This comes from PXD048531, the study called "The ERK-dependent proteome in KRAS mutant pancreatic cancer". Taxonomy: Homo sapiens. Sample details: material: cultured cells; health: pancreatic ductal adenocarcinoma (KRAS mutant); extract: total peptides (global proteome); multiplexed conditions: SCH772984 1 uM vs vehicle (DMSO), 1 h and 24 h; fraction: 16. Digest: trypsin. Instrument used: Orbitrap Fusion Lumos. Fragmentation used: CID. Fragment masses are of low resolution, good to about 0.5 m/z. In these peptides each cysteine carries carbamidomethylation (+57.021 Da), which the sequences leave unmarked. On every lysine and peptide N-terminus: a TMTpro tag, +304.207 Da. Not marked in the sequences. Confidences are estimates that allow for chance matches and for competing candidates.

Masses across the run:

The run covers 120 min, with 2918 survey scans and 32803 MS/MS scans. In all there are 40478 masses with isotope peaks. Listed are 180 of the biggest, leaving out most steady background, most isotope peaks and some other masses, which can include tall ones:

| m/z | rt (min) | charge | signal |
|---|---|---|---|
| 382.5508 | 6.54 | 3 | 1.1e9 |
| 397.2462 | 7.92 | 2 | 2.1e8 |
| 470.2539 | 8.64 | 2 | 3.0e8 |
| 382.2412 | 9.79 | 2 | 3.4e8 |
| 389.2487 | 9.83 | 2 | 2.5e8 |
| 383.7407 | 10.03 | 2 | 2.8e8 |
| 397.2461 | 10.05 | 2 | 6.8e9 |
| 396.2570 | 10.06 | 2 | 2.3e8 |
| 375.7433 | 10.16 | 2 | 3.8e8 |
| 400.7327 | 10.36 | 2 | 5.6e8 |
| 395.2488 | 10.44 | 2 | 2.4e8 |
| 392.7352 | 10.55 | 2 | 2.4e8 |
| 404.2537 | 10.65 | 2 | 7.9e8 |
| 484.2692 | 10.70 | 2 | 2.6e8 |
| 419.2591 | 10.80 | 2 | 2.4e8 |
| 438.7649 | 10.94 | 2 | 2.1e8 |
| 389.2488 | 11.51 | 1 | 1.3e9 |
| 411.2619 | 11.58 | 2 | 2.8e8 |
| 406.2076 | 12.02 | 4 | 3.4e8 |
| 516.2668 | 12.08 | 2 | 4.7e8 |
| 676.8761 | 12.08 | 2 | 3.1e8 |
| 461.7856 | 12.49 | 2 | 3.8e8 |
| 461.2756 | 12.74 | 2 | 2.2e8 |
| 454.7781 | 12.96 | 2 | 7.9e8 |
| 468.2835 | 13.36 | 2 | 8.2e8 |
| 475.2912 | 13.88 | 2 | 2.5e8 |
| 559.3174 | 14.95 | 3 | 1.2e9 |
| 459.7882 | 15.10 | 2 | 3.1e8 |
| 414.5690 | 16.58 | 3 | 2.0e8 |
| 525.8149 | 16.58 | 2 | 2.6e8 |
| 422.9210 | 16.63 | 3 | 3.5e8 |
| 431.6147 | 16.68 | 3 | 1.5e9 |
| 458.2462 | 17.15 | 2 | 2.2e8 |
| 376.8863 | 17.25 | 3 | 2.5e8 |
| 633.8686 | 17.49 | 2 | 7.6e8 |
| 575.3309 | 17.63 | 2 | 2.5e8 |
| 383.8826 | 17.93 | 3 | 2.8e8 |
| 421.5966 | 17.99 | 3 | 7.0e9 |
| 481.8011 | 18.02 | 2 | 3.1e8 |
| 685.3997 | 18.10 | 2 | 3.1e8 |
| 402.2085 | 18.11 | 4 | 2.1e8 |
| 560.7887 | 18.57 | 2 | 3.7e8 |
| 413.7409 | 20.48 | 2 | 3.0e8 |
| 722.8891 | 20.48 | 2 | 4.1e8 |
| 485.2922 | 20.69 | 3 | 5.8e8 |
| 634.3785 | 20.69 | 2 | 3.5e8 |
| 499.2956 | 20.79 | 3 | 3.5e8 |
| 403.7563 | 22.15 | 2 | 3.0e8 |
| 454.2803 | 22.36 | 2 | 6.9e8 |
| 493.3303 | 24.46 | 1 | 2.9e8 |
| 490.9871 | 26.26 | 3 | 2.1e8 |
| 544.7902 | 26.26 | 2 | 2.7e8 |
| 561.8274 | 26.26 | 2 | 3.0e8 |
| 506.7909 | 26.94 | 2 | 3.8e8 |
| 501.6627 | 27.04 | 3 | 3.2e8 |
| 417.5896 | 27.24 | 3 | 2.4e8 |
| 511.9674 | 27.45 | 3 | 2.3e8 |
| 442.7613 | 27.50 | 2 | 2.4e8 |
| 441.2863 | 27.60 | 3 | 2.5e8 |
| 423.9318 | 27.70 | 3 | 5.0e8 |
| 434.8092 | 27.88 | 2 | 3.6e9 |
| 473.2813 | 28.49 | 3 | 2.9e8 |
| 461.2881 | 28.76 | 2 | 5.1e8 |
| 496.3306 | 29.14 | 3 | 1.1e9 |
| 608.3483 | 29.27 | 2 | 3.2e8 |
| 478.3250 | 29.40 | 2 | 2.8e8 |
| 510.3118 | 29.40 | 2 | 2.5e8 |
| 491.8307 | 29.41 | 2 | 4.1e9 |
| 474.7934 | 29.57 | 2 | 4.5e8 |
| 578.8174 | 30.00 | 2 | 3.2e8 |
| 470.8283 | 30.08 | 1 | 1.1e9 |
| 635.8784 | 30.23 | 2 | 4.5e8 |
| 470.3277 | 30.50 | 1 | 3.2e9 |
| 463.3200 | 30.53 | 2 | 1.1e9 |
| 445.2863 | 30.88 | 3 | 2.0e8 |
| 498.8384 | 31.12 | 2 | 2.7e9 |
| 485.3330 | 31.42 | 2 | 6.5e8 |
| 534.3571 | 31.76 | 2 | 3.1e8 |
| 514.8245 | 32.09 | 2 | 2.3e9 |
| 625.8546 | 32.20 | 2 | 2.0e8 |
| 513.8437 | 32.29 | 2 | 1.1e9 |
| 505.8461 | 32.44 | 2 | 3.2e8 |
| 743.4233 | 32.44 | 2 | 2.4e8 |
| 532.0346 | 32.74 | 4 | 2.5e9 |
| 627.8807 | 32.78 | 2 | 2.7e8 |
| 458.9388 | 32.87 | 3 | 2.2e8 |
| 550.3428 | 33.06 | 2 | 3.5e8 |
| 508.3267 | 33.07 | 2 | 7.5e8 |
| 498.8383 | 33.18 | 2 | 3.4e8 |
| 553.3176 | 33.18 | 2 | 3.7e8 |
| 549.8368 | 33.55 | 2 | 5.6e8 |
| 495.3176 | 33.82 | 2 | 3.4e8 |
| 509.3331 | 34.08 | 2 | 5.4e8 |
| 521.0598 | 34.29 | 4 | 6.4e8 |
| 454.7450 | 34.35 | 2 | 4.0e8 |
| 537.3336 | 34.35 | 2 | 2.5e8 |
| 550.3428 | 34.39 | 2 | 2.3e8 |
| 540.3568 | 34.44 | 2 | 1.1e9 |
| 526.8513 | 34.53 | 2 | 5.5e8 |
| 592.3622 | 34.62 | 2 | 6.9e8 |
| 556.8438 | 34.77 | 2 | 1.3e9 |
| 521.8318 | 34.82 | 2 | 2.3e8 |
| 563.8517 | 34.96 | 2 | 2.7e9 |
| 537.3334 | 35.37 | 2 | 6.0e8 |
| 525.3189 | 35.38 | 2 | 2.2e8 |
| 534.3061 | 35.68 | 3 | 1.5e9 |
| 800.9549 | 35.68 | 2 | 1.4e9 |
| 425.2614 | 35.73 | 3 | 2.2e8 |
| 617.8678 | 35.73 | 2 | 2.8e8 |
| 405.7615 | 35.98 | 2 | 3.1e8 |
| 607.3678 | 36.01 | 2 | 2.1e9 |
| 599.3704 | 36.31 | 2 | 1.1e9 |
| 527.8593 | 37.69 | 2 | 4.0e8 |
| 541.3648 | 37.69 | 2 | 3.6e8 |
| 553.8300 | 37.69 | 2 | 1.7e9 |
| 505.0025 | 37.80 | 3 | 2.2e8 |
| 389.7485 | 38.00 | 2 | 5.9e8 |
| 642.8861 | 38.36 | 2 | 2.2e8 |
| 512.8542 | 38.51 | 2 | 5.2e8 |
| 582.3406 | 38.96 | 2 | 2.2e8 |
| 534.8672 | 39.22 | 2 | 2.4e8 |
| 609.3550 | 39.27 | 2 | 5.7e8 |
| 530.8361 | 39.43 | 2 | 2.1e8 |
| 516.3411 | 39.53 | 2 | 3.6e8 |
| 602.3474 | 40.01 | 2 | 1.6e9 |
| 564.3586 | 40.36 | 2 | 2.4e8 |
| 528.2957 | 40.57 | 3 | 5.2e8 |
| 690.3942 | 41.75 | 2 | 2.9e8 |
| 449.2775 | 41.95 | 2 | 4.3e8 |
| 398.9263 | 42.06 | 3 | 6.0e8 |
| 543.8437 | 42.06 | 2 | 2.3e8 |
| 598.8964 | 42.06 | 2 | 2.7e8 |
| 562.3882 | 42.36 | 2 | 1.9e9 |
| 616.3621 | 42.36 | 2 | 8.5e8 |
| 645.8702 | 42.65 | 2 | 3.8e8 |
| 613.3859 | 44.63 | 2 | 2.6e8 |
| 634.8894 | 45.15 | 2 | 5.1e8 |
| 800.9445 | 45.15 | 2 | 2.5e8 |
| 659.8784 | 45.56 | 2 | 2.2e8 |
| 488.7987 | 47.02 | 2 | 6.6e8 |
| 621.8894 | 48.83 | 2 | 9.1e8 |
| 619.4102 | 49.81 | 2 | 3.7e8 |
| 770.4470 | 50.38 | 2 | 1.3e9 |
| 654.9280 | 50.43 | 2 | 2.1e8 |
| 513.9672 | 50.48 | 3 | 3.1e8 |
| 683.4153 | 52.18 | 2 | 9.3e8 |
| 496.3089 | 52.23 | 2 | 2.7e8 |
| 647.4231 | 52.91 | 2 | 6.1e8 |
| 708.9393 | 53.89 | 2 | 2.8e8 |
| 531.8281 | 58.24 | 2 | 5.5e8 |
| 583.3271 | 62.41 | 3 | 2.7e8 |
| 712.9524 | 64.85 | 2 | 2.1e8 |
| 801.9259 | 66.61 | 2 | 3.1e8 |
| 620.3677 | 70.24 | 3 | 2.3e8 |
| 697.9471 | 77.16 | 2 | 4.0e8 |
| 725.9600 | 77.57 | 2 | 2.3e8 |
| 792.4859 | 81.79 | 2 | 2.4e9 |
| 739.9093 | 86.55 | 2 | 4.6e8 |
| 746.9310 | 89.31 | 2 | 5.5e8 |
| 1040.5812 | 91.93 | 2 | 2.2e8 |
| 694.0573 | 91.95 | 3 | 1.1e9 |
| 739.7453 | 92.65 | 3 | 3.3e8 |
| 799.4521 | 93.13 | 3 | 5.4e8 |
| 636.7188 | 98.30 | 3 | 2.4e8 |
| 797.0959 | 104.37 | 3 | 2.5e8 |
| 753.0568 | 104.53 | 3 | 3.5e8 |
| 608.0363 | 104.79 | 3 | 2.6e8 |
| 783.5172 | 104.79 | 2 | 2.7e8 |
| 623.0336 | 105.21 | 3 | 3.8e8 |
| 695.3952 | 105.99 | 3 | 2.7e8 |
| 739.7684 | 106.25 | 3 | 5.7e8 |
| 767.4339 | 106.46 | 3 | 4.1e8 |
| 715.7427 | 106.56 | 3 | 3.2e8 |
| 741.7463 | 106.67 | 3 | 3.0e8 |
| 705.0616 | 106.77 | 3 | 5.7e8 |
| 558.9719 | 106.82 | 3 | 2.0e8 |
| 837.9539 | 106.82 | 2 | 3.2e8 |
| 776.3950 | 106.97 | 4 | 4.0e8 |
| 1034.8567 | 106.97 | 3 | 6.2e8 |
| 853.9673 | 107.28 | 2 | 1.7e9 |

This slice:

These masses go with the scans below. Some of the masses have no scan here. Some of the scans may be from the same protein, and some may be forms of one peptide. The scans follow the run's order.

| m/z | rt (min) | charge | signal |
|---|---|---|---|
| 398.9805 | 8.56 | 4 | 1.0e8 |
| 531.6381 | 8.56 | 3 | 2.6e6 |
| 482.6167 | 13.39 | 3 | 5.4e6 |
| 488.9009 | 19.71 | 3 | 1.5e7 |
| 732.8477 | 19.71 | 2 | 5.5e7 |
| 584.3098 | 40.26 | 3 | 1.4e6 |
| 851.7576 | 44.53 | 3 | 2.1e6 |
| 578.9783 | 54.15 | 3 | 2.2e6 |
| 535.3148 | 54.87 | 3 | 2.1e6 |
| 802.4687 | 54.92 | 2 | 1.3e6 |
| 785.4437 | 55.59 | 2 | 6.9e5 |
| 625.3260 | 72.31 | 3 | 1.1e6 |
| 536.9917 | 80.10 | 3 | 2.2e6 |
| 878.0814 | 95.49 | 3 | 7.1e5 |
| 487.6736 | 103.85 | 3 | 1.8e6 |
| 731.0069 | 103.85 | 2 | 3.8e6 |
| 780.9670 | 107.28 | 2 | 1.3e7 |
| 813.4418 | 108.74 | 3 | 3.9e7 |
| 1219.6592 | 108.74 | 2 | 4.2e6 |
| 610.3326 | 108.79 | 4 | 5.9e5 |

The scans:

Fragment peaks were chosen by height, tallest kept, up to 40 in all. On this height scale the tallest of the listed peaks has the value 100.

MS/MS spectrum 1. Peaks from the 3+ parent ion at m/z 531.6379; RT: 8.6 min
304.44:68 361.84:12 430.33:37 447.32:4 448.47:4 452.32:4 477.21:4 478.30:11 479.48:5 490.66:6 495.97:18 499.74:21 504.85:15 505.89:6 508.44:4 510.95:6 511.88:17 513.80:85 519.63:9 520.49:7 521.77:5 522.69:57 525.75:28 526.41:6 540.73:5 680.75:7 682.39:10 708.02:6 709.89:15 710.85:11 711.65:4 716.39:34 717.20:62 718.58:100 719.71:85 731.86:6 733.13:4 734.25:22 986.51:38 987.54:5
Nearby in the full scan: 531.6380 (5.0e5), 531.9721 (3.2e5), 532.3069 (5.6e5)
Fragment annotation: 304.44 y2²⁺, 361.84 y3²⁺, 430.33 y4²⁺, 477.21 b2, 525.75 p-H2O³⁺, 709.89 b7²⁺, 734.25 b4, 986.51 b6, 987.54 b6 M+1
Peptide matches:
  TAQEHDKR | 98%
Protein: Vacuolar protein sorting-associated protein VTA1 homolog (VTA1, Q9NP79)

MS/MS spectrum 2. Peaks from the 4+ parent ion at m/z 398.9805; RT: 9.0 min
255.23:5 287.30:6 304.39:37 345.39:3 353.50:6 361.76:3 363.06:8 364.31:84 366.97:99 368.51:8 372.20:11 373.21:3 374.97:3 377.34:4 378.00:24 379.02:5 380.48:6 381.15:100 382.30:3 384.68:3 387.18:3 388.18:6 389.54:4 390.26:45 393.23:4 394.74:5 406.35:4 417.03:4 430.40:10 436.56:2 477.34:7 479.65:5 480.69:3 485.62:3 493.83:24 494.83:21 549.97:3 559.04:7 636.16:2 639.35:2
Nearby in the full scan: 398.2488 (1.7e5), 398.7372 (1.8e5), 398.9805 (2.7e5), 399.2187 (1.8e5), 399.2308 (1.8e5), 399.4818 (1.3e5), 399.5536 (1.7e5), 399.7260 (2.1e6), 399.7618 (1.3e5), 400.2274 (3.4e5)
The same neutral mass as scan 1, at another charge and at about the same time. Shared peaks include scan 1's b2, y2²⁺ and y4²⁺.
Fragment annotation: 304.39 y2²⁺, 406.35 b1, 430.40 y4²⁺, 477.34 b2, 493.83 b6²⁺
Peptide matches:
  TAQEHDKR | 99%
Protein: Vacuolar protein sorting-associated protein VTA1 homolog (VTA1, Q9NP79)

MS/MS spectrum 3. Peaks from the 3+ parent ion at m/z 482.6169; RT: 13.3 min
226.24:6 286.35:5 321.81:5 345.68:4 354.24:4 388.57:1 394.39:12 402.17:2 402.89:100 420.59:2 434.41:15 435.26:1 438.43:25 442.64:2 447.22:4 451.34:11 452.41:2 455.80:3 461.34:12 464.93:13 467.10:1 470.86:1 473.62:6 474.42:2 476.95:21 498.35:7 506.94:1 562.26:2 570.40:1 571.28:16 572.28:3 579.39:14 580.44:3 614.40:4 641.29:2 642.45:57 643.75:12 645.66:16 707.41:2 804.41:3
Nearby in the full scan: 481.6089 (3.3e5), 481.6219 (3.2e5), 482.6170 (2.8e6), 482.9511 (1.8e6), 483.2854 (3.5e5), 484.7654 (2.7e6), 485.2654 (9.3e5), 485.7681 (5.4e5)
Fragment annotation: 226.24 y1²⁺, 286.35 b2²⁺, 321.81 b3²⁺, 354.24 y3²⁺, 402.89 y4²⁺, 434.41 b5²⁺ or b1, 438.43 y5²⁺, 451.34 y1, 452.41 y1 M+1, 476.95 p-H2O³⁺, 571.28 b2, 572.28 b2 M+1, 579.39 y2, 580.44 y2 M+1, 614.40 a3, 642.45 b3, 707.41 y3, 804.41 y4
Peptide matches:
  EHAPQQK | 99%
Protein: Mediator of RNA polymerase II transcription subunit 24 (MED24, O75448)

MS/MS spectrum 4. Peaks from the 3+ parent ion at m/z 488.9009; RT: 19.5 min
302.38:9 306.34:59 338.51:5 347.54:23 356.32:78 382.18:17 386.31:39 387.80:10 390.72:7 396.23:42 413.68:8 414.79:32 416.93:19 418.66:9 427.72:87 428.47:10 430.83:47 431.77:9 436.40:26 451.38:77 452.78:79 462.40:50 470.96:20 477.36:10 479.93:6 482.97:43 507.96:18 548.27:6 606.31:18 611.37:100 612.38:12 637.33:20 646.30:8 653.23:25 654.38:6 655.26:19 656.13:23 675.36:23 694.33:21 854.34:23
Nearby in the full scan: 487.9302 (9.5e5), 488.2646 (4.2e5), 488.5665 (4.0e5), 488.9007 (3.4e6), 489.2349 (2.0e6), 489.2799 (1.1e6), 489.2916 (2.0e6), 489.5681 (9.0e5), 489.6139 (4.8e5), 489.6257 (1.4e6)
Fragment annotation: 306.34 y2²⁺, 347.54 b4²⁺, 386.31 y3²⁺, 414.79 y4²⁺, 418.66 b5-H2O²⁺, 427.72 b5²⁺, 451.38 y1, 477.36 b2, 482.97 p-H2O³⁺, 507.96 b6²⁺, 611.37 y2, 612.38 y2 M+1, 637.33 b3, 694.33 b4, 854.34 b5
Peptide matches:
  DGCGCCK | 99%
Protein: CCN family member 1 (CCN1, O00622) (or a close relative)

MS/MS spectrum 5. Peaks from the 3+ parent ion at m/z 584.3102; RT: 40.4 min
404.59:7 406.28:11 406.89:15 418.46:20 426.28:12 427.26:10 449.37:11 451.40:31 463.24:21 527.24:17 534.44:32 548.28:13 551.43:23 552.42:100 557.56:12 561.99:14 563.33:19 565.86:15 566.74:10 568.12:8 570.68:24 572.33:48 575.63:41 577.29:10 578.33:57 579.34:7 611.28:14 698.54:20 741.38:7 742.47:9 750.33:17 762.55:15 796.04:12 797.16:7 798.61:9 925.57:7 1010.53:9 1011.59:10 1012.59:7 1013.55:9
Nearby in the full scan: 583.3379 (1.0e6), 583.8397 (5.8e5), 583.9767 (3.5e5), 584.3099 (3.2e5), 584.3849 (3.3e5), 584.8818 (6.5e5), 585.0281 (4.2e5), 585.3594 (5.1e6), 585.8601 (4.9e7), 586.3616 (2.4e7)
Fragment annotation: 406.89 b4²⁺, 451.40 y1, 463.24 b5²⁺, 527.24 b6²⁺, 561.99 b7-H2O²⁺, 578.33 p-H2O³⁺, 611.28 y2, 698.54 y3, 925.57 b5
Peptide matches:
  NVM(+15.99)M(+15.99)IQSCK | 98%
Protein: CCN family member 1 (CCN1, O00622)

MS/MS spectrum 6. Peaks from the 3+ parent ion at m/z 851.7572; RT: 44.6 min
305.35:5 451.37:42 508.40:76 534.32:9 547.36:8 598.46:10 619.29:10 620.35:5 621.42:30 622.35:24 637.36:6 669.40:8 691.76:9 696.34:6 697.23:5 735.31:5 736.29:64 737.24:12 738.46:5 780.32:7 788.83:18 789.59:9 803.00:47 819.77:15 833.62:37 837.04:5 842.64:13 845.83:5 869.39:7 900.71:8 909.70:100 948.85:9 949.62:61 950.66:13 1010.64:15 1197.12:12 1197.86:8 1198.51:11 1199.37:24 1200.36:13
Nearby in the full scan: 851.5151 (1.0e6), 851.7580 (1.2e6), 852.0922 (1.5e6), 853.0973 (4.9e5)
Fragment annotation: 451.37 y1, 534.32 b2, 621.42 b3, 637.36 y2, 736.29 b4, 737.24 b4 M+1, 803.00 b12²⁺, 833.62 b5, 842.64 b13-H2O²⁺, 845.83 p-H2O³⁺, 900.71 y13-H2O²⁺, 909.70 y13²⁺, 949.62 y5, 950.66 y5 M+1, 1010.64 y15²⁺
Peptide matches:
  NDSDPTYGQQGHPNTWK | 99%
Protein: Lipoma-preferred partner (LPP, Q93052)

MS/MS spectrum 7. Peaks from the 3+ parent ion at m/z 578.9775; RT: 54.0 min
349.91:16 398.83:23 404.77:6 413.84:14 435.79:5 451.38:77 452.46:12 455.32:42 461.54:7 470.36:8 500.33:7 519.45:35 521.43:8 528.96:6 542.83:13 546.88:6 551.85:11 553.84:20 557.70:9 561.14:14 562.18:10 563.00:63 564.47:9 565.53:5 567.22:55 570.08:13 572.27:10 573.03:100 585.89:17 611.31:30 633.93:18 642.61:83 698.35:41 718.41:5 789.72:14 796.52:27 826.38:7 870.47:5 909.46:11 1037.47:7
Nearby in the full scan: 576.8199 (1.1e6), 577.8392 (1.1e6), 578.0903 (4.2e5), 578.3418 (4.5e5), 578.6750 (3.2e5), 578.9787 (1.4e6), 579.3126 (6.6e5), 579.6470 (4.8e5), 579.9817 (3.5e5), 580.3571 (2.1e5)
Fragment annotation: 349.91 y3²⁺, 398.83 b4²⁺, 404.77 y4-H2O²⁺, 413.84 y4²⁺, 451.38 y1, 452.46 y1 M+1, 455.32 b5²⁺, 470.36 y5²⁺, 500.33 b2-H2O, 519.45 b6²⁺, 553.84 b7-H2O²⁺, 563.00 b7²⁺, 573.03 p-H2O³⁺, 611.31 y2, 633.93 b8-H2O²⁺, 642.61 b8²⁺, 698.35 y3, 796.52 b4, 826.38 y4, 909.46 b5, 1037.47 b6
Peptide matches:
  NVM(+15.99)MIQSCK | 50%
  NVMM(+15.99)IQSCK | 50%
Positional isomers that this scan does not fully resolve.
Protein: CCN family member 1 (CCN1, O00622)

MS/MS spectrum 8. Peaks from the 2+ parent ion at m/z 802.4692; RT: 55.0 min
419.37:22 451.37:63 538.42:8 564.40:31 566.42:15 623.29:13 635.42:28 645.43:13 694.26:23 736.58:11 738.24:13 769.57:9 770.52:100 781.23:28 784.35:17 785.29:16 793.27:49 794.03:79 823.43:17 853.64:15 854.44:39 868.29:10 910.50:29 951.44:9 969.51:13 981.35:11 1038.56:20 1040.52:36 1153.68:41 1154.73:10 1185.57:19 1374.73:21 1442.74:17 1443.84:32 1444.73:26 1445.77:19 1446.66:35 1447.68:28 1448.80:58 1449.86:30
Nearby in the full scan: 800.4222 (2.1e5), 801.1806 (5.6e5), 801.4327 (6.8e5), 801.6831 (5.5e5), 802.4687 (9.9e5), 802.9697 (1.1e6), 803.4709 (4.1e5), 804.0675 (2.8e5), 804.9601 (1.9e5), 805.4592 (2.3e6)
Fragment annotation: 419.37 b1, 451.37 y1, 538.42 a2, 564.40 y2, 566.42 b2, 623.29 b3, 635.42 y3, 694.26 b4, 736.58 y4, 781.23 b5, 793.27 p-H2O²⁺, 823.43 y5, 868.29 b6, 910.50 y6, 951.44 b7-H2O, 969.51 b7, 981.35 y7, 1038.56 y8, 1040.52 b8, 1153.68 b9, 1154.73 b9 M+1, 1185.57 y9
Peptide matches:
  NFGASSTALK | 99%
Protein: CCN family member 1 (CCN1, O00622)

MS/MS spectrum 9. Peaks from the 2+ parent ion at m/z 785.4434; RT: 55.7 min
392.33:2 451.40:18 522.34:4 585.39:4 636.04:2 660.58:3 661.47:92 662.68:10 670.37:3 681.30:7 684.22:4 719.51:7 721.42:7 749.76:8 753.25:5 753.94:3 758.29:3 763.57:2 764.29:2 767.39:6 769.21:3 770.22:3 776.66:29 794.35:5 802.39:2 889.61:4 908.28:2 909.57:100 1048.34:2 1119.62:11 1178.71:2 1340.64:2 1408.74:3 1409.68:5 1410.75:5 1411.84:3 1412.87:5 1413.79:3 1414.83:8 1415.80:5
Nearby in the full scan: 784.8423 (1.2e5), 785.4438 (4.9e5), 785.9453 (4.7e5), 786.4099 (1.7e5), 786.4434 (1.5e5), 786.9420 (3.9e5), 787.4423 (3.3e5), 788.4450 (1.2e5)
Fragment annotation: 392.33 b1, 451.40 y1, 661.47 y3, 681.30 b3, 794.35 b4, 889.61 y5, 909.57 b5, 1119.62 b7, 1178.71 y7
Peptide matches:
  SCEIDPIK | 99%
Protein: Ras GTPase-activating protein 2 (RASA2, Q15283)

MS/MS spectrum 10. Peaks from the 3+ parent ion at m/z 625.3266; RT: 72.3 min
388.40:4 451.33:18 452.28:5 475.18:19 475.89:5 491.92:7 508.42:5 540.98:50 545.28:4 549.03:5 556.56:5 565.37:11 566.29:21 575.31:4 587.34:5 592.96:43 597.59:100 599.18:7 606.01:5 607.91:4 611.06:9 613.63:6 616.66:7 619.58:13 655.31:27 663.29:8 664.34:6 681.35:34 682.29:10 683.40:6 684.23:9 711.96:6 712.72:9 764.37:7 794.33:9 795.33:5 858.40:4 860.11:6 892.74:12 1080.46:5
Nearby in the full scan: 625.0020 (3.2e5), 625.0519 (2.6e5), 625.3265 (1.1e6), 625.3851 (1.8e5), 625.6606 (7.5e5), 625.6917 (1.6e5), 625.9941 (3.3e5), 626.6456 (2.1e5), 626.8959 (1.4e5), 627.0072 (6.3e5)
Fragment annotation: 451.33 y1, 452.28 y1 M+1, 475.18 b6²⁺, 491.92 y6²⁺, 540.98 b7²⁺, 566.29 y2, 597.59 b8²⁺, 619.58 p-H2O³⁺, 655.31 b9²⁺, 663.29 y3-H2O, 681.35 y3, 682.29 y3 M+1, 712.72 b10²⁺, 764.37 b4, 794.33 y4, 795.33 y4 M+1, 1080.46 b7
Peptide matches:
  GCEIQGMLDDK | 99%
Protein: RNA helicase aquarius (AQR, O60306)

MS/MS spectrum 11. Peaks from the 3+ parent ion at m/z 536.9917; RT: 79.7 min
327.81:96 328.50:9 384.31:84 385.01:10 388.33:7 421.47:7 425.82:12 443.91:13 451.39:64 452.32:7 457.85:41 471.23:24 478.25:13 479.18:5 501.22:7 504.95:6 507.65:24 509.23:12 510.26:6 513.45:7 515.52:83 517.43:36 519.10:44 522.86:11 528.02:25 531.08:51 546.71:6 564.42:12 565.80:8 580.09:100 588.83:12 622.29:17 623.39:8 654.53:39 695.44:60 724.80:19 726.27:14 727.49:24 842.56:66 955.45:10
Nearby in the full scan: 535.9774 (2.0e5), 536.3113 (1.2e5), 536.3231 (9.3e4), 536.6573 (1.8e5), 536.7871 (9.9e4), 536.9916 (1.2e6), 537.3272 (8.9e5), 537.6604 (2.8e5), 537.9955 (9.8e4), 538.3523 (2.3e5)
Fragment annotation: 327.81 b3²⁺, 384.31 b4²⁺, 451.39 y1, 452.32 y1 M+1, 457.85 b5²⁺, 478.25 y5²⁺, 515.52 b6²⁺, 517.43 b2, 531.08 p-H2O³⁺, 580.09 b7²⁺, 654.53 b3, 695.44 y3, 842.56 y4
Peptide matches:
  VIHLFDEK | 99%
Protein: Translation initiation factor IF-3, mitochondrial (MTIF3, Q9H2K0)

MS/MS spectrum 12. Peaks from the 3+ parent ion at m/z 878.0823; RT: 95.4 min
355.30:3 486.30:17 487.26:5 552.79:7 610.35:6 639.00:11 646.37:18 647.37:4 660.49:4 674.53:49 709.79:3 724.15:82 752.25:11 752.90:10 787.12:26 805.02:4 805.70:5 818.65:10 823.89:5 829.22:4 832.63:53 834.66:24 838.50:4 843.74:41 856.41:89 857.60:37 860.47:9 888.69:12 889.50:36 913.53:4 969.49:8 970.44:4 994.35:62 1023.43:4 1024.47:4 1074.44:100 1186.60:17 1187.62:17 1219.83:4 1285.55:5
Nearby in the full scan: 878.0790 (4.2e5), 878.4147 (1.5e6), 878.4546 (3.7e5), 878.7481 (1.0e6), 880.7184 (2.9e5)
Fragment annotation: 486.30 y4, 487.26 y4 M+1, 552.79 b6²⁺, 610.35 b7²⁺, 639.00 b8²⁺, 646.37 y5, 647.37 y5 M+1, 674.53 b9²⁺, 724.15 b10²⁺, 752.25 b11²⁺, 832.63 b12²⁺, 838.50 y7-H2O, 856.41 y7, 857.60 y7 M+1, 888.69 b13²⁺, 969.49 y8, 970.44 y8 M+1, 994.35 b15²⁺, 1074.44 b16²⁺, 1186.60 y10, 1285.55 y11
Peptide matches:
  HQCTCIDGAVGCIPLCPQEL | 99%
Protein: CCN family member 1 (CCN1, O00622)

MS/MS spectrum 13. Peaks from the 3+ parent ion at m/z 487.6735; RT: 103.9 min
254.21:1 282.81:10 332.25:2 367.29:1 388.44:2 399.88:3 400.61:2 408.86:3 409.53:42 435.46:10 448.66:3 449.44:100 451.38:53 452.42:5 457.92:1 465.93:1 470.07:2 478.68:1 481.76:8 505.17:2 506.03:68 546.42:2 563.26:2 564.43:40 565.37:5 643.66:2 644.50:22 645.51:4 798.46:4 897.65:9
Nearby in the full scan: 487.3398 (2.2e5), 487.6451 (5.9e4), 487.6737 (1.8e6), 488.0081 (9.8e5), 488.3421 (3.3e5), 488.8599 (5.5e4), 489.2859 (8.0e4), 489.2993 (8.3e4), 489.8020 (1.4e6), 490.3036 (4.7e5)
Fragment annotation: 282.81 y2²⁺, 399.88 b5²⁺, 409.53 y5²⁺, 449.44 b6²⁺, 451.38 y1, 452.42 y1 M+1, 481.76 p-H2O³⁺, 506.03 b7²⁺, 564.43 y2, 565.37 y2 M+1, 644.50 b3, 798.46 b5, 897.65 b6
Peptide matches:
  LLLPGVIK | 99%
Protein: DNA ligase 3 (LIG3, P49916)

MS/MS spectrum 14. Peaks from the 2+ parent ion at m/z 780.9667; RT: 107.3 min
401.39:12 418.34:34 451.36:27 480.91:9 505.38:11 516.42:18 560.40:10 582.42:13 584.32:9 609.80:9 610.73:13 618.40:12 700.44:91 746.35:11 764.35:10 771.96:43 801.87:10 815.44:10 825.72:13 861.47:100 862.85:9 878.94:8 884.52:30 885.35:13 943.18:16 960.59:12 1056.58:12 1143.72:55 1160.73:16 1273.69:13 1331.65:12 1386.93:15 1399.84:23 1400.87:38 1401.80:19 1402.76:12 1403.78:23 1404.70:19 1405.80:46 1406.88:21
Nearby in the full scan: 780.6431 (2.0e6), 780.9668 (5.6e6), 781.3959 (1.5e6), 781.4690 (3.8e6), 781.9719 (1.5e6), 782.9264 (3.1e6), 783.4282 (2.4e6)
Fragment annotation: 401.39 y3, 418.34 b1, 505.38 b2, 584.32 y5-NH3, 618.40 b3, 700.44 y6, 746.35 b4, 771.96 p-H2O²⁺, 815.44 y7, 861.47 b5, 960.59 b6, 1056.58 y9, 1143.72 y10, 1160.73 b8, 1273.69 b9, 1386.93 b10
Peptide matches:
  LSLQDVAELIR | 99%
Protein: NAD-dependent protein deacetylase sirtuin-3, mitochondrial (SIRT3, Q9NTG7)

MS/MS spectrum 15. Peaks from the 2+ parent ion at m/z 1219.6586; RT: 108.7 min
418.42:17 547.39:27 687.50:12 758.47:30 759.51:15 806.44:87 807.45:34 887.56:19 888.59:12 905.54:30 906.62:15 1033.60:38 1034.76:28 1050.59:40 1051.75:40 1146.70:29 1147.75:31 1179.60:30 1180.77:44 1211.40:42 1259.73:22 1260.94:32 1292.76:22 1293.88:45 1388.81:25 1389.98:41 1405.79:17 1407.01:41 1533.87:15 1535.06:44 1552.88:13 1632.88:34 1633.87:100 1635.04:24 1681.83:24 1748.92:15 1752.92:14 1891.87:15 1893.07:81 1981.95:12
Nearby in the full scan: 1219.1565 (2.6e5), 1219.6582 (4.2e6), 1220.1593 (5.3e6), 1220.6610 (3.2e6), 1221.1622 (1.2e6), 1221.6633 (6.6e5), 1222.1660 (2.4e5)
Fragment annotation: 418.42 b1, 547.39 b2, 687.50 y7, 758.47 y8, 759.51 y8 M+1, 806.44 b5, 807.45 b5 M+1, 887.56 y9 or b6-H2O, 905.54 b6, 906.62 b6 M+1, 1033.60 b7, 1034.76 b7 M+1, 1050.59 y10, 1146.70 b8, 1179.60 y11, 1259.73 b9, 1292.76 y12, 1388.81 b10, 1405.79 y13, 1533.87 y14, 1632.88 y15, 1891.87 y18 or b15-H2O
Peptide matches:
  LEGSDVQLLEYEASAAGLIR | 99%
Protein: Dipeptidyl peptidase 3 (DPP3, Q9NY33)

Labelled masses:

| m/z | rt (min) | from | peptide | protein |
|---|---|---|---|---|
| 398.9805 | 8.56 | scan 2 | TAQEHDKR | VTA1 |
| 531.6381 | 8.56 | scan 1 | TAQEHDKR | VTA1 |
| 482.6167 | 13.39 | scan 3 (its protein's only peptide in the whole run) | EHAPQQK | MED24 (rests on one peptide) |
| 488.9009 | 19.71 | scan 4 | DGCGCCK | CCN1 (or a close relative) |
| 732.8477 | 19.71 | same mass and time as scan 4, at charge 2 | DGCGCCK | CCN1 (or a close relative) |
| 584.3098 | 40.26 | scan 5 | NVM(+15.99)M(+15.99)IQSCK | CCN1 |
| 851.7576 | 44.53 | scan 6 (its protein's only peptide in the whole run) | NDSDPTYGQQGHPNTWK | LPP (rests on one peptide) |
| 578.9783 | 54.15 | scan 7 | NVM(+15.99)MIQSCK (site uncertain) | CCN1 |
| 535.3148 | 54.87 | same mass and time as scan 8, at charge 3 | NFGASSTALK | CCN1 |
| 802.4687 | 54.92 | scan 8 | NFGASSTALK | CCN1 |
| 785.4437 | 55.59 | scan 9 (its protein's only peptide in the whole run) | SCEIDPIK | RASA2 (rests on one peptide) |
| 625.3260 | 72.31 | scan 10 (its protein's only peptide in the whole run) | GCEIQGMLDDK | AQR (rests on one peptide) |
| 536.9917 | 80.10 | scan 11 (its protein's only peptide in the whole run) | VIHLFDEK | MTIF3 (rests on one peptide) |
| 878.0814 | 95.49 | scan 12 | HQCTCIDGAVGCIPLCPQEL | CCN1 |
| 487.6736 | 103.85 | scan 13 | LLLPGVIK | LIG3 |
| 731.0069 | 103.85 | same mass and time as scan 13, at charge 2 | LLLPGVIK | LIG3 |
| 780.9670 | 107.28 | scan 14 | LSLQDVAELIR | SIRT3 |
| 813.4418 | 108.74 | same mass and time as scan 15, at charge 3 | LEGSDVQLLEYEASAAGLIR | DPP3 |
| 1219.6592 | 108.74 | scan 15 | LEGSDVQLLEYEASAAGLIR | DPP3 |
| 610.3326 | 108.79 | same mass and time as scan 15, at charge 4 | LEGSDVQLLEYEASAAGLIR | DPP3 |

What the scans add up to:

- Scans 4, 5, 7, 8 and 12: 4 peptides of CCN family member 1 (CCN1, O00622). These scans cover residues 48-54, 79-88, 119-138 and 346-354 of its 381 residues. 1 of the peptides could also come from a close relative.